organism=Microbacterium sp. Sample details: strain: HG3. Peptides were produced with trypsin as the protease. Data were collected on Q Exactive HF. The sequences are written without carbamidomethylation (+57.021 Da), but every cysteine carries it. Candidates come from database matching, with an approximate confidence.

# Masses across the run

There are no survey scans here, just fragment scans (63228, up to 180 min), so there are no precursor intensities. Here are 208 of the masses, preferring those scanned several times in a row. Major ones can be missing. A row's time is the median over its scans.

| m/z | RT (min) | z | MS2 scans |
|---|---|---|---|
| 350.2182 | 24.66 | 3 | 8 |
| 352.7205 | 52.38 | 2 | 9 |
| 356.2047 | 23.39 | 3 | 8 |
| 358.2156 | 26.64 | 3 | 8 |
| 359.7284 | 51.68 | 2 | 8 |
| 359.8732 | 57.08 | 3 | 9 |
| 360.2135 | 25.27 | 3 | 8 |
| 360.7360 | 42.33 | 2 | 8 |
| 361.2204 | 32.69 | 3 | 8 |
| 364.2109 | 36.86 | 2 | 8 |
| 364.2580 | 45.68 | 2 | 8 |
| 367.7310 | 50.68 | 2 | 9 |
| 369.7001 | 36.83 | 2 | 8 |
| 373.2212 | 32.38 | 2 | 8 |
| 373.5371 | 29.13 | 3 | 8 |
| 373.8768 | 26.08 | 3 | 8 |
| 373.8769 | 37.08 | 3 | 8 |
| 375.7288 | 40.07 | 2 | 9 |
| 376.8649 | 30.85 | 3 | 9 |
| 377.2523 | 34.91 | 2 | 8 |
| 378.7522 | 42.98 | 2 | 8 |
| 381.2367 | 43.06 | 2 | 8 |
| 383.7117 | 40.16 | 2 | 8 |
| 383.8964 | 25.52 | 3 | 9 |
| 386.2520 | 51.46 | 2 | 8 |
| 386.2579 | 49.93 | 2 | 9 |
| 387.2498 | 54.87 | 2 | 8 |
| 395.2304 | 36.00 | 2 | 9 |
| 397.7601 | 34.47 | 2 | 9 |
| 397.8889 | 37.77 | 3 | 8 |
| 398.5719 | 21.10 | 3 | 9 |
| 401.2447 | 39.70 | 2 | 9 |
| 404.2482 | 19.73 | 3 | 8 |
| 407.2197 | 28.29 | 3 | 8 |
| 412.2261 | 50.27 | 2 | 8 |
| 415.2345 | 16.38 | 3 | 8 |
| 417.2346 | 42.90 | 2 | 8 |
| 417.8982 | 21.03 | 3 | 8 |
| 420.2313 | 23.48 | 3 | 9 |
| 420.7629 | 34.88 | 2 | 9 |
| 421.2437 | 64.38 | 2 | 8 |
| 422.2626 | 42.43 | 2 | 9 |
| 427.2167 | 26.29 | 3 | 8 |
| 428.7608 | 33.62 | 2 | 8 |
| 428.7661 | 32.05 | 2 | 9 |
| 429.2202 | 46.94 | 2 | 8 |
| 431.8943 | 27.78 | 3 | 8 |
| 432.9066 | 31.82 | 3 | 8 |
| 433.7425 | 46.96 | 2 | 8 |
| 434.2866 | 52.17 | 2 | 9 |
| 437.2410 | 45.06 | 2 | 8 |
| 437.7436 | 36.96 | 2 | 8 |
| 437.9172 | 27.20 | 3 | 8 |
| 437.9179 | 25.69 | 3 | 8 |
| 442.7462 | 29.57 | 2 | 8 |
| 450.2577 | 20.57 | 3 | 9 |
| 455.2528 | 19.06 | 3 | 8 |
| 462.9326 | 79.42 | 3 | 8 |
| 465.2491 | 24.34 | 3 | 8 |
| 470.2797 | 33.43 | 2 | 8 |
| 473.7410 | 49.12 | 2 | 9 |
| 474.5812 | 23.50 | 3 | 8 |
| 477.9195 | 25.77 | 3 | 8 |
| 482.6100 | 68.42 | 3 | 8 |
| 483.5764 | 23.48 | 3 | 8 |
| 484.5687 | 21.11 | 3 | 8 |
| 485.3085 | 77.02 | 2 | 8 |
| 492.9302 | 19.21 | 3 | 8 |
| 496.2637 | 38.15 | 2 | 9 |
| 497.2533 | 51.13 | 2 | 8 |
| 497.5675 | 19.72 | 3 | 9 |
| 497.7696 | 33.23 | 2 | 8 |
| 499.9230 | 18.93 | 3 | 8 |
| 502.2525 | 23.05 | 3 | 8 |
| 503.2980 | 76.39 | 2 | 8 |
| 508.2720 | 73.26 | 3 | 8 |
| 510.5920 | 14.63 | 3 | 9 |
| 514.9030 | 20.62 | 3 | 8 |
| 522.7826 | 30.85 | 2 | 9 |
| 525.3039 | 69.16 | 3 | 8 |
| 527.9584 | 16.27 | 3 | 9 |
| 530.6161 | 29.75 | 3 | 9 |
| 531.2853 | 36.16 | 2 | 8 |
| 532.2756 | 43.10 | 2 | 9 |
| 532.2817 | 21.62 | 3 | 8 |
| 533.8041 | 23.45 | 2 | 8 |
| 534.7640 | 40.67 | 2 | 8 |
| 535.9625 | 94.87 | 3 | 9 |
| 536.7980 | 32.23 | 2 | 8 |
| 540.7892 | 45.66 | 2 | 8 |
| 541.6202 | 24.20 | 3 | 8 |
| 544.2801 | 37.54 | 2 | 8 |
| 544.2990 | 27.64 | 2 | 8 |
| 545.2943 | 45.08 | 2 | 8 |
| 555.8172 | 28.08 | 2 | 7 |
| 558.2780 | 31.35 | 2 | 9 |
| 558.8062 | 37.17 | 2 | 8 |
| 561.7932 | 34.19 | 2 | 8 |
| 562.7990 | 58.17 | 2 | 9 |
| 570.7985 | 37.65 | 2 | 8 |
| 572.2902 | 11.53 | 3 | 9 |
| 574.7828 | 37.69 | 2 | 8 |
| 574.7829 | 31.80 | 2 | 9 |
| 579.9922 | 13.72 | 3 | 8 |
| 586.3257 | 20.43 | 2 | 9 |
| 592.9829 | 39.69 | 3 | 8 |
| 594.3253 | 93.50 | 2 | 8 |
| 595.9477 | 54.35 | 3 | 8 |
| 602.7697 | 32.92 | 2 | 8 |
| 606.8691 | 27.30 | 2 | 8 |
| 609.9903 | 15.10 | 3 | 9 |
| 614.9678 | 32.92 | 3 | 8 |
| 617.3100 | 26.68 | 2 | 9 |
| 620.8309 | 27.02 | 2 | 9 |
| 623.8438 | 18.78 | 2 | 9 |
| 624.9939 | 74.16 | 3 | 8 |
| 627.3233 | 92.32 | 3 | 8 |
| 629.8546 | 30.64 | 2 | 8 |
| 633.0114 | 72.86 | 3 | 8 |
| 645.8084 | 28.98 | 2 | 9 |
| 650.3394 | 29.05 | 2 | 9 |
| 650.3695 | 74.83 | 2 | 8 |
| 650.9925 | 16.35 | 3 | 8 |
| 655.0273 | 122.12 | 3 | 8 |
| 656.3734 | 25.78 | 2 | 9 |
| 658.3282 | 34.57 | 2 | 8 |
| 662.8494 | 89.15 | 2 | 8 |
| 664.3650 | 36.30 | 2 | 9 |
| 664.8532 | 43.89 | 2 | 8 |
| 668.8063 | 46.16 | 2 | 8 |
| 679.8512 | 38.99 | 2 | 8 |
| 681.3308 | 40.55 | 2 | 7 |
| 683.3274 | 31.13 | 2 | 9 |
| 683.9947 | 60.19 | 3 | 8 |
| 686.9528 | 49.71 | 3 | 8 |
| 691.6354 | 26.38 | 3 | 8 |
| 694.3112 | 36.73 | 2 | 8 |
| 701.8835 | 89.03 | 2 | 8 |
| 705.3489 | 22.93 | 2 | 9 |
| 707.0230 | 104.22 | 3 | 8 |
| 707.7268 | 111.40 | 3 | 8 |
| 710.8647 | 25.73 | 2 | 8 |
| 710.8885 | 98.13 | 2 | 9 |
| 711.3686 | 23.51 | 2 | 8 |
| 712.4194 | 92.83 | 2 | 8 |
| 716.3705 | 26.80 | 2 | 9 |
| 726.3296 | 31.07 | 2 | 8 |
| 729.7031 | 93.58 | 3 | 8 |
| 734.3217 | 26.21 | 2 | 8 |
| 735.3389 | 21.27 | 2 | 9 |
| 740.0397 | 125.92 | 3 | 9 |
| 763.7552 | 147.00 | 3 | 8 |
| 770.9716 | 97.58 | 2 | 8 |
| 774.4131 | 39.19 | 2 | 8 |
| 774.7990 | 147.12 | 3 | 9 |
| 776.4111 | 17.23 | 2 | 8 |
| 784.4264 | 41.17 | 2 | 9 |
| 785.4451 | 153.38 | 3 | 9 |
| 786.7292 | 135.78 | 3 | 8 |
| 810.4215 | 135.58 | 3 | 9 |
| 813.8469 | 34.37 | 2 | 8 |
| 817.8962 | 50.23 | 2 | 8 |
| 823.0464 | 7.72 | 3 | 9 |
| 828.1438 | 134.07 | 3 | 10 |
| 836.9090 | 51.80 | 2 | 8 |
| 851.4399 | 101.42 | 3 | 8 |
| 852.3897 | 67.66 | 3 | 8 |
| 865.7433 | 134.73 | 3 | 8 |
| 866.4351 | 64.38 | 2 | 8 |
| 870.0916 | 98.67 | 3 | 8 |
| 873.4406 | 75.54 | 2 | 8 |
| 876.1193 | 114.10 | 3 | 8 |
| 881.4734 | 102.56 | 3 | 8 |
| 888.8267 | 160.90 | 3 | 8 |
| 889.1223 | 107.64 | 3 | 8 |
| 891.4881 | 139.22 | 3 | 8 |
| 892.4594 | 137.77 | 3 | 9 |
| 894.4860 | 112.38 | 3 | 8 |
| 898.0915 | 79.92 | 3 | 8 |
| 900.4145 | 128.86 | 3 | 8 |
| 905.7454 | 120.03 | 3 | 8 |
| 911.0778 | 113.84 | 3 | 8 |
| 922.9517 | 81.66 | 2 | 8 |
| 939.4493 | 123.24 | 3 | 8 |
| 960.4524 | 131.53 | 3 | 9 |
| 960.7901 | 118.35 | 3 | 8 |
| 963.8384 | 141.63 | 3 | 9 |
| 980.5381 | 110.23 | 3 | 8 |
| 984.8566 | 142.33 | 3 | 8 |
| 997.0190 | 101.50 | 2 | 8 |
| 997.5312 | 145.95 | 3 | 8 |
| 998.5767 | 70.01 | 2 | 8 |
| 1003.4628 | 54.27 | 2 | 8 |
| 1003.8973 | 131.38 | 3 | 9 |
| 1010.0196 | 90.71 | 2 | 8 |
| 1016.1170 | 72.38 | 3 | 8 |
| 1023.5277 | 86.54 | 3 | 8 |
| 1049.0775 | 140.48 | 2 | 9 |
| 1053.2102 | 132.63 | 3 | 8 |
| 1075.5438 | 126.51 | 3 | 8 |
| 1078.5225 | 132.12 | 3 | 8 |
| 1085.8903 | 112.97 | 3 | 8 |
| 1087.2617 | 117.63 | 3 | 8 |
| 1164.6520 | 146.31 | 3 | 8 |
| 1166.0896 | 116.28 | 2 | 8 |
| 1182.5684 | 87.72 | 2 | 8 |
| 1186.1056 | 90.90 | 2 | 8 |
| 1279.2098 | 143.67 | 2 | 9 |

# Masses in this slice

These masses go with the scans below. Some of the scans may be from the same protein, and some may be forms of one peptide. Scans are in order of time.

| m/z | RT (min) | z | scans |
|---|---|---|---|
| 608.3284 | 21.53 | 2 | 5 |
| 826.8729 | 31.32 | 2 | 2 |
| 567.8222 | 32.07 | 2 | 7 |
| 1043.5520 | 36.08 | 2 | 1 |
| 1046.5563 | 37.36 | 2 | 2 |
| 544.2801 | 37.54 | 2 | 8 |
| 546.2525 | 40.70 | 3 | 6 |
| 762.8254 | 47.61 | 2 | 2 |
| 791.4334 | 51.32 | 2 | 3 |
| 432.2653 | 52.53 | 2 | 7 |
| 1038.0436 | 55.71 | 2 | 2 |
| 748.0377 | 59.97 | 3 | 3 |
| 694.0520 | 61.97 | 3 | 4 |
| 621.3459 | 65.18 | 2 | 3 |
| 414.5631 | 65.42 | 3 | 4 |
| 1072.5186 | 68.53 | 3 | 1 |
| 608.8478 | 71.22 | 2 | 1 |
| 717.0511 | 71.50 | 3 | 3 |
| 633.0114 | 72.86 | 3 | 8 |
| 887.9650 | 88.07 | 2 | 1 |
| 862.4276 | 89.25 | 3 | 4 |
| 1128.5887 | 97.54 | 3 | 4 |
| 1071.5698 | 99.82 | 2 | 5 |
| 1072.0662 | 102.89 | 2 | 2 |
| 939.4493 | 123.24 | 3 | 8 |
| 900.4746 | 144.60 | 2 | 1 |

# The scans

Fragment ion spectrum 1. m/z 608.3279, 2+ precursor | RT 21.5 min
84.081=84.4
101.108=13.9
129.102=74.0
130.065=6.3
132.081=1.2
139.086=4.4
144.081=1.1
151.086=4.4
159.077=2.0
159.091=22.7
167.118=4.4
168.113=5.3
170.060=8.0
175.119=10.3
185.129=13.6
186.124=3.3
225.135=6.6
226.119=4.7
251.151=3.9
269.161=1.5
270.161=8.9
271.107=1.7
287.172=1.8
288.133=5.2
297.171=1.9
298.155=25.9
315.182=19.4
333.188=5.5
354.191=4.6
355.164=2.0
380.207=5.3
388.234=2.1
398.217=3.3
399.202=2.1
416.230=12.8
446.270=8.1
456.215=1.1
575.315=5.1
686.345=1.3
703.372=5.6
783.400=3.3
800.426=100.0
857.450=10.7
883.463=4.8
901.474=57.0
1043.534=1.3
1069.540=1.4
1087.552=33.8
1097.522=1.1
Proposed sequence: KWTPQEISAR
Assignment confidence: very high
Also possible: n/a
Fragment assignments:
| m/z | ion |
|---|---|
| 175.119 | y1 +R |
| 333.188 | y3 +SA |
| 446.270 | y4 +I |
| 575.315 | y5 +E |
| 703.372 | y6 +Q |
| 800.426 | y7 +P |
| 901.474 | y8 +T |
| 1087.552 | y9 +W |
| 315.182 | b2 +KW |
| 416.230 | b3 +T |
| 883.463 | b7 |
| 686.345 | y6-NH3 |
| 783.400 | y7-NH3 |
| 1069.540 | y9-H2O |
| 297.171 | b2-H2O |
| 298.155 | b2-NH3 |
| 398.217 | b3-H2O |
| 399.202 | b3-NH3 |
| 101.108 | a1 |
| 388.234 | a3 |
| 159.077 | internal SA |
| 226.119 | internal PQ |
| 288.133 | internal WT |
| 84.081 | Imm-K-NH3 |
| 159.091 | Imm-W |

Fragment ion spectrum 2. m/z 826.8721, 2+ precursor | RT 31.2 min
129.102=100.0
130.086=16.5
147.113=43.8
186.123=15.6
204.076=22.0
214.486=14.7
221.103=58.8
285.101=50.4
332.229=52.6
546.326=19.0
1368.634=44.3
Proposed sequence: HM[Oxidation]GTDWTFDVDGKK
Assignment confidence: high
Also possible: n/a
Fragment assignments:
| m/z | ion |
|---|---|
| 147.113 | y1 +K |
| 332.229 | y3 +GK |
| 546.326 | y5 +VD |
| 1368.634 | y12 |
| 285.101 | b2 +HM[Oxidation] |
| 129.102 | y1-H2O |
| 130.086 | y1-NH3 |
| 221.103 | b2-CH4SO |
| 186.123 | internal GK |

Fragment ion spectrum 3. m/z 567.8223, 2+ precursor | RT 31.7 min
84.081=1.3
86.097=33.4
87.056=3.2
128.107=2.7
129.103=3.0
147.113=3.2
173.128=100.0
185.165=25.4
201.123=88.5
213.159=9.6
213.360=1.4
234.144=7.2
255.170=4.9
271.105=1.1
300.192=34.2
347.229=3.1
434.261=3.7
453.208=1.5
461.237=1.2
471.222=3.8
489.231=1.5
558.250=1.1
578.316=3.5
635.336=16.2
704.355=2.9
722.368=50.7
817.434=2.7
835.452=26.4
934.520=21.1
Proposed sequence: SIVISGGSSLSK
Assignment confidence: very high
Also possible: n/a
Fragment assignments:
| m/z | ion |
|---|---|
| 147.113 | y1 +K |
| 234.144 | y2 +S |
| 347.229 | y3 +L |
| 434.261 | y4 +S |
| 578.316 | y6 +GS |
| 635.336 | y7 +G |
| 722.368 | y8 +S |
| 835.452 | y9 +I |
| 934.520 | y10 +V |
| 201.123 | b2 +SI |
| 300.192 | b3 +V |
| 129.103 | y1-H2O |
| 704.355 | y8-H2O |
| 817.434 | y9-H2O |
| 173.128 | a2 |
| 185.165 | internal IV-CO |
| 213.159 | internal IV |
| 84.081 | Imm-K-NH3 |
| 86.097 | Imm-L/I |

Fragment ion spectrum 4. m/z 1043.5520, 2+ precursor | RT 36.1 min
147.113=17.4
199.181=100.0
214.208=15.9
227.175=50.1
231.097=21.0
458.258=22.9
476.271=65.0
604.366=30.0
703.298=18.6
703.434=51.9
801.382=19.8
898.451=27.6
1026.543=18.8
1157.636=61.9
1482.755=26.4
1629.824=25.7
Proposed sequence: LITENDDKLPEDVKTEVK
Assignment confidence: high
Also possible: n/a
Fragment assignments:
| m/z | ion |
|---|---|
| 147.113 | y1 +K |
| 476.271 | y4 +TEV |
| 604.366 | y5 +K |
| 703.434 | y6 +V |
| 1157.636 | y10 |
| 1629.824 | y14 |
| 227.175 | b2 +LI |
| 458.258 | y4-H2O |
| 1026.543 | y9-H2O |
| 199.181 | a2 |
| 231.097 | internal TE |

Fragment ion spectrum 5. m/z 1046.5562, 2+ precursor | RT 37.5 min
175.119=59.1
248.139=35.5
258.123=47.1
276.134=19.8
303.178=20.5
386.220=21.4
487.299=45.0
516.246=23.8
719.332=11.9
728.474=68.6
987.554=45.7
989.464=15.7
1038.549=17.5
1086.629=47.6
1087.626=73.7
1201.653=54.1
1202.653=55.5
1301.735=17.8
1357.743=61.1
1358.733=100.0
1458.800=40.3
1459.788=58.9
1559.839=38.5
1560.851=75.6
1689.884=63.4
Proposed sequence: QFKETTGVDVSGDKIALQR
Assignment confidence: very high
Also possible: n/a
Fragment assignments:
| m/z | ion |
|---|---|
| 175.119 | y1 +R |
| 303.178 | y2 +Q |
| 487.299 | y4 +AL |
| 728.474 | y6 +KI |
| 987.554 | y9 +SGD |
| 1086.629 | y10 +V |
| 1201.653 | y11 +D |
| 1357.743 | y13 +GV |
| 1458.800 | y14 +T |
| 1559.839 | y15 +T |
| 276.134 | b2 +QF |
| 258.123 | b2-H2O |
| 386.220 | b3-H2O |
| 516.246 | b4-NH3 |
| 989.464 | b9-NH3 |
| 248.139 | a2 |
| 1202.653 | y11 iso1 |

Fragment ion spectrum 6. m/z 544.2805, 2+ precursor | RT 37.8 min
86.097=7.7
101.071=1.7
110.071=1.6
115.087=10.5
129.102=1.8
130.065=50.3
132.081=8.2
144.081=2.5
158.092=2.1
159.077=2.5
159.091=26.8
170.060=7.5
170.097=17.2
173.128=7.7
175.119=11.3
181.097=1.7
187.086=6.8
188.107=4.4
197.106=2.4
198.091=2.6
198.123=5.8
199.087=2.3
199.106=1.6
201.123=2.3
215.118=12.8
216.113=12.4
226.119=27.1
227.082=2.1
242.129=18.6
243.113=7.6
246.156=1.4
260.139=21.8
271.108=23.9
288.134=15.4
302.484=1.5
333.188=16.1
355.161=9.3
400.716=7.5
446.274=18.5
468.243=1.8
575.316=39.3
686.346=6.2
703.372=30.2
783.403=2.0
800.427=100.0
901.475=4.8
Compared with scan 1, the neutral mass is about 128.09 Da lighter. Shared peaks include that scan's y1, y3, y4, y5, y6, y7 and y8. Shifted by that mass: that scan's b3 to 288.134 (b2 here).
Proposed sequence: WTPQEISAR
Assignment confidence: very high
Also possible: n/a
Fragment assignments:
| m/z | ion |
|---|---|
| 175.119 | y1 +R |
| 246.156 | y2 +A |
| 333.188 | y3 +S |
| 446.274 | y4 +I |
| 575.316 | y5 +E |
| 703.372 | y6 +Q |
| 800.427 | y7 +P |
| 400.716 | y7^2 |
| 901.475 | y8 +T |
| 288.134 | b2 +WT |
| 158.092 | y1-NH3 |
| 686.346 | y6-NH3 |
| 783.403 | y7-NH3 |
| 260.139 | a2 |
| 159.077 | internal SA |
| 173.128 | internal IS-CO |
| 181.097 | internal TP-H2O |
| 198.123 | internal PQ-CO |
| 199.106 | internal TP |
| 201.123 | internal IS |
| 226.119 | internal PQ |
| 355.161 | internal PQE |
| 468.243 | internal PQEI |
| 86.097 | Imm-L/I |
| 101.071 | Imm-Q |
| 159.091 | Imm-W |

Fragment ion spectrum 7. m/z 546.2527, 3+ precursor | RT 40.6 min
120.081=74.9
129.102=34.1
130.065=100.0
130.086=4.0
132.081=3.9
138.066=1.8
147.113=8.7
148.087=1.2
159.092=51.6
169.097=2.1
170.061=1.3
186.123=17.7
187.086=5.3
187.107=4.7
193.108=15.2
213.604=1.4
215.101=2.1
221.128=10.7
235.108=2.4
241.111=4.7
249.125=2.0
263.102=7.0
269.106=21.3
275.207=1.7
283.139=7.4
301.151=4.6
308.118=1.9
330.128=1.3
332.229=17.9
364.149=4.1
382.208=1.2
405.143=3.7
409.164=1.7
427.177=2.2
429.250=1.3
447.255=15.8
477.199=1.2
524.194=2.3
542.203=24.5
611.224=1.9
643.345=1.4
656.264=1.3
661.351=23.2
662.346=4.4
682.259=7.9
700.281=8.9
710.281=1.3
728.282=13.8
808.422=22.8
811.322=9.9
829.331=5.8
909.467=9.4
Against scan 2, the neutral mass is about 15.99 Da lighter. The peaks in common include scan 2's y1 and y3. Moved by the same mass: that scan's b2 to 269.106.
Proposed sequence: HMGTDWTFDVDGKK
Assignment confidence: very high
Also possible: n/a
Fragment assignments:
| m/z | ion |
|---|---|
| 147.113 | y1 +K |
| 275.207 | y2 +K |
| 332.229 | y3 +G |
| 447.255 | y4 +D |
| 661.351 | y6 +DV |
| 808.422 | y7 +F |
| 909.467 | y8 +T |
| 269.106 | b2 +HM |
| 427.177 | b4 +GT |
| 542.203 | b5 +D |
| 728.282 | b6 +W |
| 829.331 | b7 +T |
| 129.102 | y1-H2O |
| 130.086 | y1-NH3 |
| 429.250 | y4-H2O |
| 643.345 | y6-H2O |
| 308.118 | b3-H2O |
| 409.164 | b4-H2O |
| 524.194 | b5-H2O |
| 811.322 | b7-H2O |
| 241.111 | a2 |
| 186.123 | internal GK |
| 187.107 | internal DV-CO |
| 215.101 | internal DV |
| 221.128 | internal TF-CO |
| 235.108 | internal FD-CO |
| 249.125 | internal TF |
| 263.102 | internal FD |
| 301.151 | internal DGK |
| 330.128 | internal DVD |
| 364.149 | internal TFD |
| 405.143 | internal MGTD |
| 477.199 | internal FDVD |
| 120.081 | Imm-F |
| 159.092 | Imm-W |

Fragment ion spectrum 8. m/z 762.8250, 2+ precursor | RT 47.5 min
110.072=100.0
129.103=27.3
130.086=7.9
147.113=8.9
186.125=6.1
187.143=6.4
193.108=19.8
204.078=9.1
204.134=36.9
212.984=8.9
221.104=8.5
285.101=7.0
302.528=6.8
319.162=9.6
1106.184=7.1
Compared with scan 2, this peptide measures about 128.09 Da lighter. Shared peaks include that scan's b2 and y1. Moved by the same mass: that scan's y3 to 204.134 (y2 here).
Proposed sequence: HM[Oxidation]GTDWTFDVDGK
Assignment confidence: high
Also possible: n/a
Fragment assignments:
| m/z | ion |
|---|---|
| 147.113 | y1 +K |
| 204.134 | y2 +G |
| 319.162 | y3 +D |
| 285.101 | b2 +HM[Oxidation] |
| 129.103 | y1-H2O |
| 130.086 | y1-NH3 |
| 186.125 | y2-H2O |
| 221.104 | b2-CH4SO |
| 110.072 | Imm-H |

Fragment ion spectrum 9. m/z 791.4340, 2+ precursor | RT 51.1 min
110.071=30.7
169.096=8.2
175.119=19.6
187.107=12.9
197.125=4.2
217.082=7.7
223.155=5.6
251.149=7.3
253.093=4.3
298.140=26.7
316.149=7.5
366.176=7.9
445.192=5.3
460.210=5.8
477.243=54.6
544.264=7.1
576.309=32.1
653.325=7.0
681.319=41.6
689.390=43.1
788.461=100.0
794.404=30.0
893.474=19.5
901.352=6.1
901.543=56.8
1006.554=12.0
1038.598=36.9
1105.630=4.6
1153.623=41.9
Proposed sequence: VSEIDHIVLVGGSTR
Assignment confidence: very high
Also possible: n/a
Fragment assignments:
| m/z | ion |
|---|---|
| 175.119 | y1 +R |
| 477.243 | y5 |
| 576.309 | y6 +V |
| 689.390 | y7 +L |
| 788.461 | y8 +V |
| 901.543 | y9 +I |
| 1038.598 | y10 +H |
| 1153.623 | y11 +D |
| 187.107 | b2 +VS |
| 316.149 | b3 +E |
| 544.264 | b5 +ID |
| 681.319 | b6 +H |
| 794.404 | b7 +I |
| 893.474 | b8 +V |
| 1006.554 | b9 +L |
| 1105.630 | b10 +V |
| 460.210 | y5-NH3 |
| 169.096 | b2-H2O |
| 298.140 | b3-H2O |
| 653.325 | a6 |
| 217.082 | internal SE |
| 223.155 | internal HI-CO |
| 251.149 | internal HI |
| 253.093 | internal DH |
| 366.176 | internal IDH |
| 445.192 | internal SEID |
| 110.071 | Imm-H |

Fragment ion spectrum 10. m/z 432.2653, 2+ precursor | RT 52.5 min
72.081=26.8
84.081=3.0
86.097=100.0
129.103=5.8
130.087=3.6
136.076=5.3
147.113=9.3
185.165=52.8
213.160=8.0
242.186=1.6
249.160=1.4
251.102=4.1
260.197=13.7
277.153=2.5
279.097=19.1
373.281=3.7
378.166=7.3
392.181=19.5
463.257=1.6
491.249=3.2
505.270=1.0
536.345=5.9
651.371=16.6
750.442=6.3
Proposed sequence: LVDYLIK
Assignment confidence: very high
Also possible: n/a
Fragment assignments:
| m/z | ion |
|---|---|
| 147.113 | y1 +K |
| 260.197 | y2 +I |
| 373.281 | y3 +L |
| 536.345 | y4 +Y |
| 651.371 | y5 +D |
| 750.442 | y6 +V |
| 213.160 | b2 +LV |
| 491.249 | b4 +DY |
| 129.103 | y1-H2O |
| 130.087 | y1-NH3 |
| 242.186 | y2-H2O |
| 185.165 | a2 |
| 463.257 | a4 |
| 249.160 | internal YL-CO |
| 251.102 | internal DY-CO |
| 277.153 | internal YL |
| 279.097 | internal DY |
| 378.166 | internal VDY |
| 392.181 | internal DYL |
| 72.081 | Imm-V |
| 84.081 | Imm-K-NH3 |
| 86.097 | Imm-L/I |
| 136.076 | Imm-Y |

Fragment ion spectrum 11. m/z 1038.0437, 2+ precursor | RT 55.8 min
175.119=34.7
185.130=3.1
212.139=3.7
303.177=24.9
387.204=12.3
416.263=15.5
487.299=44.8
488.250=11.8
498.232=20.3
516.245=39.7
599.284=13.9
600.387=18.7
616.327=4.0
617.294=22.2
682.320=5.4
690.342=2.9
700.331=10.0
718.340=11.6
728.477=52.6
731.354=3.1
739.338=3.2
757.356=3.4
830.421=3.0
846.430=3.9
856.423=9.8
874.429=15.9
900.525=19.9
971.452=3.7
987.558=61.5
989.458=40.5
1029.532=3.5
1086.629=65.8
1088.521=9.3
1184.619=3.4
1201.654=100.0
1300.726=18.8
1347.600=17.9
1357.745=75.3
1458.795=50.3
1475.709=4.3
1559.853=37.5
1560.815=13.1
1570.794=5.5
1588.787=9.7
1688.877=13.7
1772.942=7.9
Against scan 5, the neutral mass is about 17.03 Da lighter. The peaks in common include that scan's y4, y6, y9, y10, y11, y13, y14 and y15.
Proposed sequence: [Gln->pyro-Glu]-QFKETTGVDVSGDKIALQR
Assignment confidence: very high
Also possible: n/a
Fragment assignments:
| m/z | ion |
|---|---|
| 175.119 | y1 +R |
| 303.177 | y2 +Q |
| 416.263 | y3 +L |
| 487.299 | y4 +A |
| 600.387 | y5 +I |
| 728.477 | y6 +K |
| 900.525 | y8 +GD |
| 987.558 | y9 +S |
| 1086.629 | y10 +V |
| 1201.654 | y11 +D |
| 1300.726 | y12 +V |
| 1357.745 | y13 +G |
| 1458.795 | y14 +T |
| 1559.853 | y15 +T |
| 1688.877 | y16 +E |
| 387.204 | b3 +[Gln->pyro-Glu]-QFK |
| 516.245 | b4 +E |
| 617.294 | b5 +T |
| 718.340 | b6 +T |
| 874.429 | b8 +GV |
| 989.458 | b9 +D |
| 1088.521 | b10 +V |
| 1347.600 | b13 +SGD |
| 1475.709 | b14 +K |
| 1588.787 | b15 +I |
| 830.421 | b16^2 +A |
| 1184.619 | y11-NH3 |
| 498.232 | b4-H2O |
| 599.284 | b5-H2O |
| 700.331 | b6-H2O |
| 757.356 | b7-H2O |
| 856.423 | b8-H2O |
| 971.452 | b9-H2O |
| 1570.794 | b15-H2O |
| 488.250 | a4 |
| 690.342 | a6 |
| 846.430 | a8 |
| 1029.532 | precursor-NH3^2 |
| 185.130 | internal IA |

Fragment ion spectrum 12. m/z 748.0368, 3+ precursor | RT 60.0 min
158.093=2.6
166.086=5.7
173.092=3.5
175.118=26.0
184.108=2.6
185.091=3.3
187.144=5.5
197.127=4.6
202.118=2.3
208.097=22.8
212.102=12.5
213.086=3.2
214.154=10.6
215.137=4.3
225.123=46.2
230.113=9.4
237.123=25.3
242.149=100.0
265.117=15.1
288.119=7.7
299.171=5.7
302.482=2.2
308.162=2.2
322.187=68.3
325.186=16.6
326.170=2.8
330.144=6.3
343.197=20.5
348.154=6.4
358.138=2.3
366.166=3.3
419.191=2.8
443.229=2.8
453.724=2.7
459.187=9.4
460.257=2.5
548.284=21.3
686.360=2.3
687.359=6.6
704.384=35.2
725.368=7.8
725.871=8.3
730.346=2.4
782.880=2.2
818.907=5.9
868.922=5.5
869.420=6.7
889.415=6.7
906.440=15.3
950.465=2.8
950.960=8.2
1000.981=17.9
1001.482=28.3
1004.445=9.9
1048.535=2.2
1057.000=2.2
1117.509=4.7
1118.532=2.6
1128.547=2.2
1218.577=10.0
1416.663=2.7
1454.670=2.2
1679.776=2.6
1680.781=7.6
Proposed sequence: IQTYTADTLTIDSDRPEFR
Assignment confidence: very high
Also possible: n/a
Fragment assignments:
| m/z | ion |
|---|---|
| 175.118 | y1 +R |
| 322.187 | y2 +F |
| 548.284 | y4 +PE |
| 704.384 | y5 +R |
| 906.440 | y7 +SD |
| 453.724 | y7^2 |
| 725.368 | y12^2 |
| 782.880 | y13^2 +D |
| 868.922 | y15^2 +TA |
| 950.465 | y16^2 +Y |
| 1000.981 | y17^2 +T |
| 242.149 | b2 +IQ |
| 343.197 | b3 +T |
| 158.093 | y1-NH3 |
| 687.359 | y5-NH3 |
| 889.415 | y7-NH3 |
| 1004.445 | y8-NH3 |
| 1218.577 | y10-NH3 |
| 225.123 | b2-NH3 |
| 325.186 | b3-H2O |
| 326.170 | b3-NH3 |
| 214.154 | a2 |
| 173.092 | internal TA |
| 187.144 | internal TL-CO |
| 197.127 | internal TL-H2O |
| 202.118 | internal QT-CO |
| 212.102 | internal QT-H2O |
| 215.137 | internal TL |
| 230.113 | internal QT |
| 237.123 | internal TY-CO |
| 265.117 | internal TY |
| 288.119 | internal TAD |
| 348.154 | internal TYT-H2O |
| 366.166 | internal TYT |
| 725.871 | y12^2 iso1 |
| 869.420 | y15^2 iso1 |
| 1001.482 | y17^2 iso1 |

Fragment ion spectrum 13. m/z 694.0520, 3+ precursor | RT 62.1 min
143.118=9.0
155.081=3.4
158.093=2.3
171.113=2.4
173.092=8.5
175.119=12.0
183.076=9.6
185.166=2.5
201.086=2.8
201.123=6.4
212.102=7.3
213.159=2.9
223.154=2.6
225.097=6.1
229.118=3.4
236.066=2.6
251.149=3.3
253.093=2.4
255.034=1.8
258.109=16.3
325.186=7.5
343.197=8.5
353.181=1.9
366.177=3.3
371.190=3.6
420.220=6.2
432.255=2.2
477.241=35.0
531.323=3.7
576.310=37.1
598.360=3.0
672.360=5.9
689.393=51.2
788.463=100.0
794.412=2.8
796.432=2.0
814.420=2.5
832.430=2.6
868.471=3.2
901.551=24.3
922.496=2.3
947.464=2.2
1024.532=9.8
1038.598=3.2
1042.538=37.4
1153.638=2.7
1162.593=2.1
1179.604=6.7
Against scan 9, this peptide measures about 498.28 Da heavier. The peaks in common include that scan's y1, y5, y6, y7, y8, y9, y10 and y11. Shifted by that mass: scan 9's b3 to 814.420 (b8 here), b5 to 1042.538 (b10 here), b6 to 1179.604 (b11 here).
Proposed sequence: EAGIKVSEIDHIVLVGGSTR
Assignment confidence: very high
Also possible: n/a
Fragment assignments:
| m/z | ion |
|---|---|
| 175.119 | y1 +R |
| 420.220 | y4 +GST |
| 477.241 | y5 +G |
| 576.310 | y6 +V |
| 689.393 | y7 +L |
| 788.463 | y8 +V |
| 901.551 | y9 +I |
| 1038.598 | y10 +H |
| 1153.638 | y11 +D |
| 201.086 | b2 +EA |
| 258.109 | b3 +G |
| 371.190 | b4 +I |
| 598.360 | b6 +KV |
| 343.197 | b7^2 +S |
| 814.420 | b8 +E |
| 1042.538 | b10 +ID |
| 1179.604 | b11 +H |
| 158.093 | y1-NH3 |
| 672.360 | y7-NH3 |
| 183.076 | b2-H2O |
| 353.181 | b4-H2O |
| 796.432 | b8-H2O |
| 1024.532 | b10-H2O |
| 1162.593 | b11-NH3 |
| 173.092 | a2 |
| 143.118 | internal GI-CO |
| 171.113 | internal GI |
| 185.166 | internal IV-CO |
| 201.123 | internal ID-CO |
| 213.159 | internal IV |
| 223.154 | internal HI-CO |
| 225.097 | internal DH-CO |
| 229.118 | internal ID |
| 251.149 | internal HI |
| 253.093 | internal DH |
| 366.177 | internal IDH |

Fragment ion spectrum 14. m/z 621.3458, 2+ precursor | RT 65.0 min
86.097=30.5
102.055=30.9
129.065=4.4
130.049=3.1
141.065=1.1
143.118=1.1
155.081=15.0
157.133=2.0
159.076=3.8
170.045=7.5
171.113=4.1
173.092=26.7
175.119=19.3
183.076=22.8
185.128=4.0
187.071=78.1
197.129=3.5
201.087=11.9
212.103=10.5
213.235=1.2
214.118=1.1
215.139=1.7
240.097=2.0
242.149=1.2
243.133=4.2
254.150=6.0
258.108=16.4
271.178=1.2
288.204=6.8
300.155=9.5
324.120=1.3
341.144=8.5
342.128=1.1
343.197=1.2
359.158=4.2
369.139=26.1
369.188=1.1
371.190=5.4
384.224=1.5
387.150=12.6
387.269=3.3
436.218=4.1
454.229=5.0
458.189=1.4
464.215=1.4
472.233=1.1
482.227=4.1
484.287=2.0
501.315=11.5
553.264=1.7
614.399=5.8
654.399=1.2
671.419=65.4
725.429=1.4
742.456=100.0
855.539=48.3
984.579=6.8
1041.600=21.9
Proposed sequence: EAGEIAGLNVLR
Assignment confidence: very high
Also possible: n/a
Fragment assignments:
| m/z | ion |
|---|---|
| 175.119 | y1 +R |
| 288.204 | y2 +L |
| 387.269 | y3 +V |
| 501.315 | y4 +N |
| 614.399 | y5 +L |
| 671.419 | y6 +G |
| 742.456 | y7 +A |
| 855.539 | y8 +I |
| 984.579 | y9 +E |
| 1041.600 | y10 +G |
| 201.087 | b2 +EA |
| 258.108 | b3 +G |
| 387.150 | b4 +E |
| 271.178 | y2-NH3 |
| 484.287 | y4-NH3 |
| 654.399 | y6-NH3 |
| 725.429 | y7-NH3 |
| 183.076 | b2-H2O |
| 240.097 | b3-H2O |
| 369.139 | b4-H2O |
| 482.227 | b5-H2O |
| 553.264 | b6-H2O |
| 102.055 | a1 |
| 173.092 | a2 |
| 359.158 | a4 |
| 129.065 | internal AG |
| 143.118 | internal GL-CO |
| 157.133 | internal IA-CO |
| 159.076 | internal GE-CO |
| 171.113 | internal GL |
| 185.128 | internal IA |
| 187.071 | internal GE |
| 214.118 | internal NV |
| 215.139 | internal EI-CO |
| 242.149 | internal IAG |
| 243.133 | internal EI |
| 300.155 | internal GEI |
| 371.190 | internal AGEI |
| 384.224 | internal GLNV |
| 86.097 | Imm-L/I |

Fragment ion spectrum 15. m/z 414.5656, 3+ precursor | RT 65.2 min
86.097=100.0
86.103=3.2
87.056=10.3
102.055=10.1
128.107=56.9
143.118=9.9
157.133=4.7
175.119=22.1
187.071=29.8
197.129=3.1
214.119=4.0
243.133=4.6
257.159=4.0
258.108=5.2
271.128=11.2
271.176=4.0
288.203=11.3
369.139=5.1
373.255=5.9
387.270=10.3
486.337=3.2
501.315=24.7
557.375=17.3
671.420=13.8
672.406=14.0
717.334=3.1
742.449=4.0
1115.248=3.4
The same neutral mass as scan 14, in a different charge state and at about the same time. Recurring here: that scan's b3, y1, y2, y3, y4, y6 and y7.
Proposed sequence: EAGEIAGLNVLR
Assignment confidence: very high
Also possible: n/a
Fragment assignments:
| m/z | ion |
|---|---|
| 175.119 | y1 +R |
| 288.203 | y2 +L |
| 387.270 | y3 +V |
| 501.315 | y4 +N |
| 671.420 | y6 +GL |
| 742.449 | y7 +A |
| 258.108 | b3 +EAG |
| 271.176 | y2-NH3 |
| 369.139 | b4-H2O |
| 102.055 | a1 |
| 187.071 | internal GE |
| 214.119 | internal NV |
| 243.133 | internal EI |
| 86.097 | Imm-L/I |
| 87.056 | Imm-N |

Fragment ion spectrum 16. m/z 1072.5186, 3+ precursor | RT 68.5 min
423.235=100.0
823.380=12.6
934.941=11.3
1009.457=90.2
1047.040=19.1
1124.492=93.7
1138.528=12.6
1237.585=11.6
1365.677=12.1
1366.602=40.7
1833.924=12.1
Proposed sequence: RSETFTTADDNQPSVAIQVFQGERDFTR
Assignment confidence: low
Also possible: n/a
Fragment assignments:
| m/z | ion |
|---|---|
| 423.235 | y3 +FTR |
| 823.380 | b7 |
| 1009.457 | b9 +AD |
| 1124.492 | b10 +D |
| 1366.602 | b12 +NQ |
| 1138.528 | y9-NH3 |
| 1237.585 | y10-NH3 |
| 1365.677 | y11-NH3 |

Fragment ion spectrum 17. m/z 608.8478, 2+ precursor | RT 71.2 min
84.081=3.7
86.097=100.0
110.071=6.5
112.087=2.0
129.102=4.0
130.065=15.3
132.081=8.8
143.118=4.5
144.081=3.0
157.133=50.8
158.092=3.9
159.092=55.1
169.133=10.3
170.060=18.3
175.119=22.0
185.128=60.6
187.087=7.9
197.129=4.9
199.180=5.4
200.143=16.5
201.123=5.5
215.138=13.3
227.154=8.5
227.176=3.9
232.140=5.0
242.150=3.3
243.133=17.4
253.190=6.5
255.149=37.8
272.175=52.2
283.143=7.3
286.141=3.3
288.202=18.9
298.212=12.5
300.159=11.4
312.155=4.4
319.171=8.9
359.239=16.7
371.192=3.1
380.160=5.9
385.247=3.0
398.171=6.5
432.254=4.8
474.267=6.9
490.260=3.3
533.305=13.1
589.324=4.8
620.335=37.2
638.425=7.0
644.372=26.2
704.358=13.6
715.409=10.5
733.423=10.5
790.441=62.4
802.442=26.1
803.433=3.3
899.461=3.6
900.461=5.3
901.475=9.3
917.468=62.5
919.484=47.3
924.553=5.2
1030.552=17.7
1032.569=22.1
Proposed sequence: ALLEGLSTLSGR
Assignment confidence: very high
Also possible: n/a
Fragment assignments:
| m/z | ion |
|---|---|
| 175.119 | y1 +R |
| 232.140 | y2 +G |
| 319.171 | y3 +S |
| 432.254 | y4 +L |
| 533.305 | y5 +T |
| 620.335 | y6 +S |
| 733.423 | y7 +L |
| 790.441 | y8 +G |
| 919.484 | y9 +E |
| 1032.569 | y10 +L |
| 185.128 | b2 +AL |
| 298.212 | b3 +L |
| 158.092 | y1-NH3 |
| 715.409 | y7-H2O |
| 901.475 | y9-H2O |
| 157.133 | a2 |
| 197.129 | internal TL-H2O |
| 199.180 | internal LL-CO |
| 201.123 | internal LS |
| 215.138 | internal TL |
| 227.176 | internal LL |
| 243.133 | internal LE |
| 86.097 | Imm-L/I |
| 112.087 | Imm-R-NH3 |
Apparently also in the isolation window: WLDSAGIDLAR (2+, m/z 608.82): y3 359.239, y4 474.267, y6 644.372, y8 802.442, y9 917.468, y10 1030.552

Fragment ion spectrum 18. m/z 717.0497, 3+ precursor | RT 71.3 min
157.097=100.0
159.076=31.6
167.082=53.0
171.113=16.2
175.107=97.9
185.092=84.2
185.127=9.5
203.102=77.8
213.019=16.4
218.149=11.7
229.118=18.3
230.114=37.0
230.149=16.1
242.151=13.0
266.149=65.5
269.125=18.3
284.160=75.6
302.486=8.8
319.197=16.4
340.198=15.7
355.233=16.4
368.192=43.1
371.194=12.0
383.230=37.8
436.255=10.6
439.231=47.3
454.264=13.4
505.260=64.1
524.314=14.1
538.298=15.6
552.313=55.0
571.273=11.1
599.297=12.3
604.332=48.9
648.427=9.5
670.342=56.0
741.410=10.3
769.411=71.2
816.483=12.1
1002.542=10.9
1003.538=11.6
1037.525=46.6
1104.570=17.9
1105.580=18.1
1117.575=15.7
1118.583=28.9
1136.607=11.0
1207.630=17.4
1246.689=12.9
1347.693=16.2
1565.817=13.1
Proposed sequence: TTPSVVAFTKDGEVLVGETAK
Assignment confidence: high
Also possible: n/a
Fragment assignments:
| m/z | ion |
|---|---|
| 218.149 | y2 +AK |
| 319.197 | y3 +T |
| 505.260 | y5 +GE |
| 604.332 | y6 +V |
| 816.483 | y8 +VL |
| 1002.542 | y10 +GE |
| 1117.575 | y11 +D |
| 203.102 | b2 +TT |
| 185.092 | b2-H2O |
| 175.107 | a2 |
| 266.149 | internal PSV-H2O |
| 284.160 | internal PSV |
| 383.230 | internal PSVV |
| 454.264 | internal PSVVA |
| 1003.538 | y10 iso1 |

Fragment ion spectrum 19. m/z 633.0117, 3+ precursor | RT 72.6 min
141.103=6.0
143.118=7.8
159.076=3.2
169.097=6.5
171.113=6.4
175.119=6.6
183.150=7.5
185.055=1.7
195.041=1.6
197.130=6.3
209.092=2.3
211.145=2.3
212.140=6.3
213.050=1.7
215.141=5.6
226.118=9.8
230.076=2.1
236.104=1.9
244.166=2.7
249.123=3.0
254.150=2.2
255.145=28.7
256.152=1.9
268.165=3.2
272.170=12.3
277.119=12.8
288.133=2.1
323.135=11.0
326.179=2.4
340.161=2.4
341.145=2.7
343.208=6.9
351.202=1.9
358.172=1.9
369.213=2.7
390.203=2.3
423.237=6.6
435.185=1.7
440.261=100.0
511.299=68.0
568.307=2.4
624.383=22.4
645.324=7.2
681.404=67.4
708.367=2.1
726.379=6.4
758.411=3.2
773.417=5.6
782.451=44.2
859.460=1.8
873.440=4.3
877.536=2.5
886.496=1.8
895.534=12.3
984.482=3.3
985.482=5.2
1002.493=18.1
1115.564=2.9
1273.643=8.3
Proposed sequence: DNKPLGTFELTGIAPAPR
Assignment confidence: very high
Also possible: n/a
Fragment assignments:
| m/z | ion |
|---|---|
| 175.119 | y1 +R |
| 272.170 | y2 +P |
| 343.208 | y3 +A |
| 440.261 | y4 +P |
| 511.299 | y5 +A |
| 256.152 | y5^2 |
| 624.383 | y6 +I |
| 681.404 | y7 +G |
| 782.451 | y8 +T |
| 895.534 | y9 +L |
| 230.076 | b2 +DN |
| 358.172 | b3 +K |
| 568.307 | b5 +PL |
| 726.379 | b7 +GT |
| 873.440 | b8 +F |
| 1002.493 | b9 +E |
| 1115.564 | b10 +L |
| 1273.643 | b12 +TG |
| 255.145 | y2-NH3 |
| 326.179 | y3-NH3 |
| 423.237 | y4-NH3 |
| 877.536 | y9-H2O |
| 213.050 | b2-NH3 |
| 340.161 | b3-H2O |
| 341.145 | b3-NH3 |
| 708.367 | b7-H2O |
| 984.482 | b9-H2O |
| 141.103 | internal AP-CO |
| 143.118 | internal LG-CO |
| 159.076 | internal GT |
| 169.097 | internal AP |
| 171.113 | internal LG |
| 183.150 | internal PL-CO |
| 211.145 | internal PL |
| 249.123 | internal TF |
| 268.165 | internal PLG |
| 277.119 | internal FE |
| 369.213 | internal PLGT |
| 390.203 | internal FEL |
| 435.185 | internal GTFE |
| 645.324 | internal PLGTFE |

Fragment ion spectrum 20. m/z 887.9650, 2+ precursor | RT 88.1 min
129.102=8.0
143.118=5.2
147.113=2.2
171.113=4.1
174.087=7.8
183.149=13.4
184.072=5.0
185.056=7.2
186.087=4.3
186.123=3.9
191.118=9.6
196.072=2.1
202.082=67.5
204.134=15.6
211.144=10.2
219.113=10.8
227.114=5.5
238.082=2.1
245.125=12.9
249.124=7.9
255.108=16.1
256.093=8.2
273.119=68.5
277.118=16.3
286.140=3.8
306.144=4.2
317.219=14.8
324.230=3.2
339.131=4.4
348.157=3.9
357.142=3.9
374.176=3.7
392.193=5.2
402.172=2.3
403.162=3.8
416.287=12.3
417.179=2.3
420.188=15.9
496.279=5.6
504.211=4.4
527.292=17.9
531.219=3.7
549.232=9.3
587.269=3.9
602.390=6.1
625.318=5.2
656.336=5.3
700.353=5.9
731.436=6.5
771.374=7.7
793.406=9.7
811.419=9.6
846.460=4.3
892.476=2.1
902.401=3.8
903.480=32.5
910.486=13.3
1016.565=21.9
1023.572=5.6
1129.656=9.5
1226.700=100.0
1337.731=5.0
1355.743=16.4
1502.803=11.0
Proposed sequence: NSAFEPILGDESVVLGK
Assignment confidence: very high
Also possible: n/a
Fragment assignments:
| m/z | ion |
|---|---|
| 147.113 | y1 +K |
| 204.134 | y2 +G |
| 317.219 | y3 +L |
| 416.287 | y4 +V |
| 602.390 | y6 +SV |
| 731.436 | y7 +E |
| 846.460 | y8 +D |
| 903.480 | y9 +G |
| 1016.565 | y10 +L |
| 1129.656 | y11 +I |
| 1226.700 | y12 +P |
| 1355.743 | y13 +E |
| 1502.803 | y14 +F |
| 202.082 | b2 +NS |
| 273.119 | b3 +A |
| 420.188 | b4 +F |
| 549.232 | b5 +E |
| 129.102 | y1-H2O |
| 186.123 | y2-H2O |
| 1337.731 | y13-H2O |
| 184.072 | b2-H2O |
| 185.056 | b2-NH3 |
| 255.108 | b3-H2O |
| 256.093 | b3-NH3 |
| 403.162 | b4-NH3 |
| 531.219 | b5-H2O |
| 174.087 | a2 |
| 245.125 | a3 |
| 392.193 | a4 |
| 143.118 | internal LG-CO |
| 171.113 | internal LG |
| 183.149 | internal PI-CO |
| 191.118 | internal AF-CO |
| 211.144 | internal PI |
| 219.113 | internal AF |
| 249.124 | internal FE-CO |
| 277.118 | internal FE |
| 286.140 | internal LGD |
| 306.144 | internal SAF |
| 324.230 | internal PIL |
| 348.157 | internal AFE |
| 496.279 | internal PILGD |
| 625.318 | internal PILGDE |

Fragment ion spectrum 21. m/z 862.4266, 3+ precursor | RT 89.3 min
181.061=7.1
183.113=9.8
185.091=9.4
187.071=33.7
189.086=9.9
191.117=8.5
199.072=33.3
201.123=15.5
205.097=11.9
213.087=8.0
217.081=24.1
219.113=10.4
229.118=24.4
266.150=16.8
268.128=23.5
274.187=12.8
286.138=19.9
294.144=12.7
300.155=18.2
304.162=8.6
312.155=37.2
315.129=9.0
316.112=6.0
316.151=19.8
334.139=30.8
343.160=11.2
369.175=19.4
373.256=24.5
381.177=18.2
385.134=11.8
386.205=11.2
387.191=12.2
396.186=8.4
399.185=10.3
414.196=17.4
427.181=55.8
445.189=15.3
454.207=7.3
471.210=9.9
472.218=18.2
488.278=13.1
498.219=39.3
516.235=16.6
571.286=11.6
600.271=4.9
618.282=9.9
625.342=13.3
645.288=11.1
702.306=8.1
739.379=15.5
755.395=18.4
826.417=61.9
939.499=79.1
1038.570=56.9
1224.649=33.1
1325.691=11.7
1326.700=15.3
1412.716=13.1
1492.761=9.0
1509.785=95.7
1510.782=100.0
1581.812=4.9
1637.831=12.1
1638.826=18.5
Proposed sequence: ESLDAFGEVGAPSTWVLSNHDVVR
Assignment confidence: very high
Also possible: n/a
Fragment assignments:
| m/z | ion |
|---|---|
| 274.187 | y2 +VR |
| 373.256 | y3 +V |
| 488.278 | y4 +D |
| 625.342 | y5 +H |
| 739.379 | y6 +N |
| 826.417 | y7 +S |
| 939.499 | y8 +L |
| 1038.570 | y9 +V |
| 1224.649 | y10 +W |
| 1325.691 | y11 +T |
| 1412.716 | y12 +S |
| 1509.785 | y13 +P |
| 755.395 | y13^2 |
| 1637.831 | y15 +GA |
| 217.081 | b2 +ES |
| 445.189 | b4 +LD |
| 516.235 | b5 +A |
| 1492.761 | y13-NH3 |
| 199.072 | b2-H2O |
| 312.155 | b3-H2O |
| 427.181 | b4-H2O |
| 498.219 | b5-H2O |
| 645.288 | b6-H2O |
| 702.306 | b7-H2O |
| 189.086 | a2 |
| 183.113 | internal SL-H2O |
| 185.091 | internal PS |
| 187.071 | internal DA |
| 191.117 | internal AF-CO |
| 201.123 | internal SL |
| 205.097 | internal FG |
| 219.113 | internal AF |
| 229.118 | internal LD |
| 268.128 | internal GEV-H2O |
| 286.138 | internal GEV |
| 300.155 | internal LDA |
| 316.151 | internal SLD |
| 334.139 | internal DAF |
| 343.160 | internal GEVG |
| 472.218 | internal PSTW |
| 571.286 | internal PSTWV |
| 1326.700 | y11 iso1 |
| 1510.782 | y13 iso1 |
| 1638.826 | y15 iso1 |

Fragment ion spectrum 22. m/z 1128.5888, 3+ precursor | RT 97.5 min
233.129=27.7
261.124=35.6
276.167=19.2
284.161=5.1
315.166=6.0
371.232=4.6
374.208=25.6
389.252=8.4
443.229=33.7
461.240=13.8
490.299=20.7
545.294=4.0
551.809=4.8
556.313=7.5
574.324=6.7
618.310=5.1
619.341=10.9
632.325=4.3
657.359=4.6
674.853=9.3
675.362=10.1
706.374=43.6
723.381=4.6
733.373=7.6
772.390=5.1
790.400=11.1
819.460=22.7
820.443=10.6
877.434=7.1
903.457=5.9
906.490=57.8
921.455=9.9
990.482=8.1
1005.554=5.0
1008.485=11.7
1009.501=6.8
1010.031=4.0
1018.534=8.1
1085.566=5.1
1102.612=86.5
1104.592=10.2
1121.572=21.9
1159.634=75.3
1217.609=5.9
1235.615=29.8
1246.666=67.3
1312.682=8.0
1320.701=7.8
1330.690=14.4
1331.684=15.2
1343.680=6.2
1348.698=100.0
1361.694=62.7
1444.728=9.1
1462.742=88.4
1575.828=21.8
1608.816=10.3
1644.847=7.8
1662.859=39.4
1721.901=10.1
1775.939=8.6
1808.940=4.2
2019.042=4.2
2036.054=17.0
Proposed sequence: KELSSSTSTSINLPYLSLTDSGPVSLSETLTR
Assignment confidence: low
Also possible: KELSSSTSTSINLPYLSLTDSGPVSLSETITR (low)
Leucine and isoleucine cannot be told apart here.
Fragment assignments (first sequence):
| m/z | ion |
|---|---|
| 276.167 | y2 +TR |
| 389.252 | y3 +L |
| 490.299 | y4 +T |
| 619.341 | y5 +E |
| 706.374 | y6 +S |
| 819.460 | y7 +L |
| 906.490 | y8 +S |
| 1005.554 | y9 +V |
| 1102.612 | y10 +P |
| 551.809 | y10^2 |
| 1159.634 | y11 +G |
| 1246.666 | y12 +S |
| 1361.694 | y13 +D |
| 1462.742 | y14 +T |
| 1575.828 | y15 +L |
| 1662.859 | y16 +S |
| 1775.939 | y17 +L |
| 2036.054 | y19 +PY |
| 1018.534 | y19^2 |
| 371.232 | b3 +KEL |
| 545.294 | b5 +SS |
| 632.325 | b6 +S |
| 733.373 | b7 +T |
| 921.455 | b9 +ST |
| 1008.485 | b10 +S |
| 1121.572 | b11 +I |
| 1235.615 | b12 +N |
| 618.310 | b12^2 |
| 1348.698 | b13 +L |
| 674.853 | b13^2 |
| 723.381 | b14^2 +P |
| 1608.816 | b15 +Y |
| 1721.901 | b16 +L |
| 1808.940 | b17 +S |
| 1343.680 | y13-H2O |
| 1444.728 | y14-H2O |
| 1644.847 | y16-H2O |
| 2019.042 | y19-NH3 |
| 990.482 | b10-H2O |
| 1217.609 | b12-H2O |
| 1330.690 | b13-H2O |
| 1320.701 | a13 |
| 233.129 | internal PY-CO |
| 261.124 | internal PY |
| 284.161 | internal PVS |
| 315.166 | internal SIN |
| 374.208 | internal LPY |
| 461.240 | internal PYLS |
| 574.324 | internal PYLSL |
| 1331.684 | b13-H2O iso1 |

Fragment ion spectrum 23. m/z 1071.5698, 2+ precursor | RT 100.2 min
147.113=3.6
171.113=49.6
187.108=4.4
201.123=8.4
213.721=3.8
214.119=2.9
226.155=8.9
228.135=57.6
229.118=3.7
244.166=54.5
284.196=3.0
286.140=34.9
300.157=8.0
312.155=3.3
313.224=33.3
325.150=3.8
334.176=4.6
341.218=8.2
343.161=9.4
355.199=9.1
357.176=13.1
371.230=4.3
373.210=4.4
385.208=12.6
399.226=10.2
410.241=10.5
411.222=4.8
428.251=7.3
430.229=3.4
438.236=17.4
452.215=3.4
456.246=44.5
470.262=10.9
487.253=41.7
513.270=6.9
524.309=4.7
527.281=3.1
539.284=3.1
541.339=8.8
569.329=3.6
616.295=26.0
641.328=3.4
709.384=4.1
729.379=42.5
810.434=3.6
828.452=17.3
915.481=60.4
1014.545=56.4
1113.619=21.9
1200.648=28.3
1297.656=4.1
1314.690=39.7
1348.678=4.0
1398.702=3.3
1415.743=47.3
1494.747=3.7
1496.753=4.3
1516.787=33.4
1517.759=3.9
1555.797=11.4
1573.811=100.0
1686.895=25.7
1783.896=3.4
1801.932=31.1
Proposed sequence: AVGIDLGTTNSVVSVLEGGEPK
Assignment confidence: very high
Also possible: n/a
Fragment assignments:
| m/z | ion |
|---|---|
| 147.113 | y1 +K |
| 244.166 | y2 +P |
| 373.210 | y3 +E |
| 430.229 | y4 +G |
| 487.253 | y5 +G |
| 616.295 | y6 +E |
| 729.379 | y7 +L |
| 915.481 | y9 +SV |
| 1014.545 | y10 +V |
| 1113.619 | y11 +V |
| 1200.648 | y12 +S |
| 1415.743 | y14 +TN |
| 1516.787 | y15 +T |
| 1573.811 | y16 +G |
| 1686.895 | y17 +L |
| 1801.932 | y18 +D |
| 171.113 | b2 +AV |
| 228.135 | b3 +G |
| 341.218 | b4 +I |
| 456.246 | b5 +D |
| 569.329 | b6 +L |
| 828.452 | b9 +GTT |
| 1314.690 | b14 |
| 226.155 | y2-H2O |
| 355.199 | y3-H2O |
| 1398.702 | y14-NH3 |
| 1555.797 | y16-H2O |
| 1783.896 | y18-H2O |
| 438.236 | b5-H2O |
| 709.384 | b8-H2O |
| 810.434 | b9-H2O |
| 1297.656 | b14-NH3 |
| 313.224 | a4 |
| 428.251 | a5 |
| 541.339 | a6 |
| 187.108 | internal SV |
| 201.123 | internal ID-CO |
| 229.118 | internal ID |
| 286.140 | internal GID |
| 300.157 | internal LEG |
| 357.176 | internal LEGG |
| 385.208 | internal VGID |
| 399.226 | internal GIDL |

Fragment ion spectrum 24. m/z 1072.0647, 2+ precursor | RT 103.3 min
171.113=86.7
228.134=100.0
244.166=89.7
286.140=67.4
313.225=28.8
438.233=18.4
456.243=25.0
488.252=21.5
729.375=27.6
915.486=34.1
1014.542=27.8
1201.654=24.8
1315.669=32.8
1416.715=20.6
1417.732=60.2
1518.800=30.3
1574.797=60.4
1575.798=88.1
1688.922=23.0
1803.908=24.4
Compared with scan 23, the neutral mass is about 0.99 Da heavier. Shared peaks include scan 23's b2, b3, b5, y2, y7, y9 and y10. Shifted by that mass: scan 23's b14 to 1315.669, y14 to 1416.715, y16 to 1574.797.
Proposed sequence: AVGIDLGTTN[Deamidated]SVVSVLEGGEPK
Assignment confidence: high
Also possible: n/a
Fragment assignments:
| m/z | ion |
|---|---|
| 244.166 | y2 +PK |
| 729.375 | y7 |
| 915.486 | y9 +SV |
| 1014.542 | y10 +V |
| 1416.715 | y14 |
| 1574.797 | y16 +GT |
| 171.113 | b2 +AV |
| 228.134 | b3 +G |
| 456.243 | b5 +ID |
| 1315.669 | b14 |
| 438.233 | b5-H2O |
| 286.140 | internal GID |
| 1575.798 | y16 iso1 |

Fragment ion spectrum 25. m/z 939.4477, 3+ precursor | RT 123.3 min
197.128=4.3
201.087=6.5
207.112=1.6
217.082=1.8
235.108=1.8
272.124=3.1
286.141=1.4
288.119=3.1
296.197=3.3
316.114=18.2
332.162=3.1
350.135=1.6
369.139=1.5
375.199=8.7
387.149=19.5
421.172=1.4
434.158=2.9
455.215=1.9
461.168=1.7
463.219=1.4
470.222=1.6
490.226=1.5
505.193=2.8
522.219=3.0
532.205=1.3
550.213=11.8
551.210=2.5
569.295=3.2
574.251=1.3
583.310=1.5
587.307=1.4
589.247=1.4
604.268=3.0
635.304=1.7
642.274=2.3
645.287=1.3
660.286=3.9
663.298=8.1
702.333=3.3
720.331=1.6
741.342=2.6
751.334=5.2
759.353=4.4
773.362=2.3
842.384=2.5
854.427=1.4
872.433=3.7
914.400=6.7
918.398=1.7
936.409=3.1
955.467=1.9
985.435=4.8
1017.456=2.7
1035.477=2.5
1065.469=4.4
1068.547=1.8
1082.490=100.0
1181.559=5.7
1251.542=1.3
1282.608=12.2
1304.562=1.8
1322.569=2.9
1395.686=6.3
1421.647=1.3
Proposed sequence: DAEAYLGDTVTDAVITVPAYFNDAER
Assignment confidence: very high
Also possible: n/a
Fragment assignments:
| m/z | ion |
|---|---|
| 375.199 | y3 +AER |
| 490.226 | y4 +D |
| 604.268 | y5 +N |
| 751.334 | y6 +F |
| 914.400 | y7 +Y |
| 985.435 | y8 +A |
| 1082.490 | y9 +P |
| 1181.559 | y10 +V |
| 1282.608 | y11 +T |
| 1395.686 | y12 +I |
| 316.114 | b3 +DAE |
| 387.149 | b4 +A |
| 550.213 | b5 +Y |
| 663.298 | b6 +L |
| 720.331 | b7 +G |
| 936.409 | b9 +DT |
| 1035.477 | b10 +V |
| 1251.542 | b12 +TD |
| 1322.569 | b13 +A |
| 1421.647 | b14 +V |
| 1065.469 | y9-NH3 |
| 369.139 | b4-H2O |
| 532.205 | b5-H2O |
| 645.287 | b6-H2O |
| 918.398 | b9-H2O |
| 1017.456 | b10-H2O |
| 1304.562 | b13-H2O |
| 288.119 | a3 |
| 522.219 | a5 |
| 635.304 | a6 |
| 197.128 | internal VP |
| 201.087 | internal AE |
| 207.112 | internal AY-CO |
| 217.082 | internal DT |
| 235.108 | internal AY |
| 272.124 | internal AEA |
| 286.141 | internal LGD |
| 332.162 | internal PAY |

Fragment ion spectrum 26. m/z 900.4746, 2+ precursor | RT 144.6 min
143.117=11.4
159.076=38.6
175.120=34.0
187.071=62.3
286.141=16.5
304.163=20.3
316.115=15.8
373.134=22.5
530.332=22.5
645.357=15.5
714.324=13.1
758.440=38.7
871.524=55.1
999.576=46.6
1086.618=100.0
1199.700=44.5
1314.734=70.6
Proposed sequence: DAEGLDLSQLLDLIER
Assignment confidence: very high
Also possible: n/a
Fragment assignments:
| m/z | ion |
|---|---|
| 175.120 | y1 +R |
| 304.163 | y2 +E |
| 530.332 | y4 +LI |
| 645.357 | y5 +D |
| 758.440 | y6 +L |
| 871.524 | y7 +L |
| 999.576 | y8 +Q |
| 1086.618 | y9 +S |
| 1199.700 | y10 +L |
| 1314.734 | y11 +D |
| 187.071 | b2 +DA |
| 316.115 | b3 +E |
| 373.134 | b4 +G |
| 714.324 | b7 +LDL |
| 159.076 | a2 |
| 286.141 | internal GLD |

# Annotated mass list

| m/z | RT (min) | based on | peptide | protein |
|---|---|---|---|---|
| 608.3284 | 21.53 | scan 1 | KWTPQEISAR | Chaperone protein DnaK (A0A4Y4B644) |
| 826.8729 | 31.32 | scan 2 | HM[Oxidation]GTDWTFDVDGKK | Chaperone protein DnaK (A0A4Y4B644) |
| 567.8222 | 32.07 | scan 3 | SIVISGGSSLSK | Chaperone protein DnaK (A0A4Y4B644) |
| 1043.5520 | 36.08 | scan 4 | LITENDDKLPEDVKTEVK | Chaperone protein DnaK (A0A4Y4B644) |
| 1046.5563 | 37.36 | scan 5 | QFKETTGVDVSGDKIALQR | Chaperone protein DnaK (A0A4Y4B644) |
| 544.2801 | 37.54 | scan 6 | WTPQEISAR | Chaperone protein DnaK (A0A4Y4B644) |
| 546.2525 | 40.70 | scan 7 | HMGTDWTFDVDGKK | Chaperone protein DnaK (A0A4Y4B644) |
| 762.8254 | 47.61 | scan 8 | HM[Oxidation]GTDWTFDVDGK | Chaperone protein DnaK (A0A4Y4B644) |
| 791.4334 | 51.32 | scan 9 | VSEIDHIVLVGGSTR | Chaperone protein DnaK (A0A4Y4B644) |
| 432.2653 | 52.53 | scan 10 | LVDYLIK | Chaperone protein DnaK (A0A4Y4B644) |
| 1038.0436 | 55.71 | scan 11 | [Gln->pyro-Glu]-QFKETTGVDVSGDKIALQR | Chaperone protein DnaK (A0A4Y4B644) |
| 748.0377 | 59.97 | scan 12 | IQTYTADTLTIDSDRPEFR | - |
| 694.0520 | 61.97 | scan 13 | EAGIKVSEIDHIVLVGGSTR | Chaperone protein DnaK (A0A4Y4B644) |
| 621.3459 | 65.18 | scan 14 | EAGEIAGLNVLR | Chaperone protein DnaK (A0A4Y4B644) |
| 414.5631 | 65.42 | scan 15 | EAGEIAGLNVLR | Chaperone protein DnaK (A0A4Y4B644) |
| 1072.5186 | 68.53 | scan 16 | RSETFTTADDNQPSVAIQVFQGERDFTR (uncertain) | Chaperone protein DnaK (A0A4Y4B644), if the peptide is right |
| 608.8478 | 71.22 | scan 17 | ALLEGLSTLSGR | - |
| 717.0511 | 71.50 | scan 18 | TTPSVVAFTKDGEVLVGETAK | Chaperone protein DnaK (A0A4Y4B644) |
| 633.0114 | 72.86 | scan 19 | DNKPLGTFELTGIAPAPR | Chaperone protein DnaK (A0A4Y4B644) |
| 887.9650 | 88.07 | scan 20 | NSAFEPILGDESVVLGK | - |
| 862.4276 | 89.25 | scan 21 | ESLDAFGEVGAPSTWVLSNHDVVR | - |
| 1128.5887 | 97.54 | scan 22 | KELSSSTSTSINLPYLSLTDSGPVSLSETLTR (I or L uncertain) | a variant or close relative of Chaperone protein DnaK (A0A4Y4B644) |
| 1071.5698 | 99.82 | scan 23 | AVGIDLGTTNSVVSVLEGGEPK | Chaperone protein DnaK (A0A4Y4B644) |
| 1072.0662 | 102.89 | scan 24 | AVGIDLGTTN[Deamidated]SVVSVLEGGEPK | Chaperone protein DnaK (A0A4Y4B644) |
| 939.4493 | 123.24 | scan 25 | DAEAYLGDTVTDAVITVPAYFNDAER | Chaperone protein DnaK (A0A4Y4B644) |
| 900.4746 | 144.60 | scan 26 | DAEGLDLSQLLDLIER | - |

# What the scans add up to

- Scans 1, 2, 3, 4, 5, 6, 7, 8, 9, 10, 11, 13, 14, 15, 18, 19, 22, 23, 24 and 25: 16 peptides of Chaperone protein DnaK (dnaK_2, A0A4Y4B644, Microbacterium maritypicum) or of its close relatives. Scan 16 may belong here too.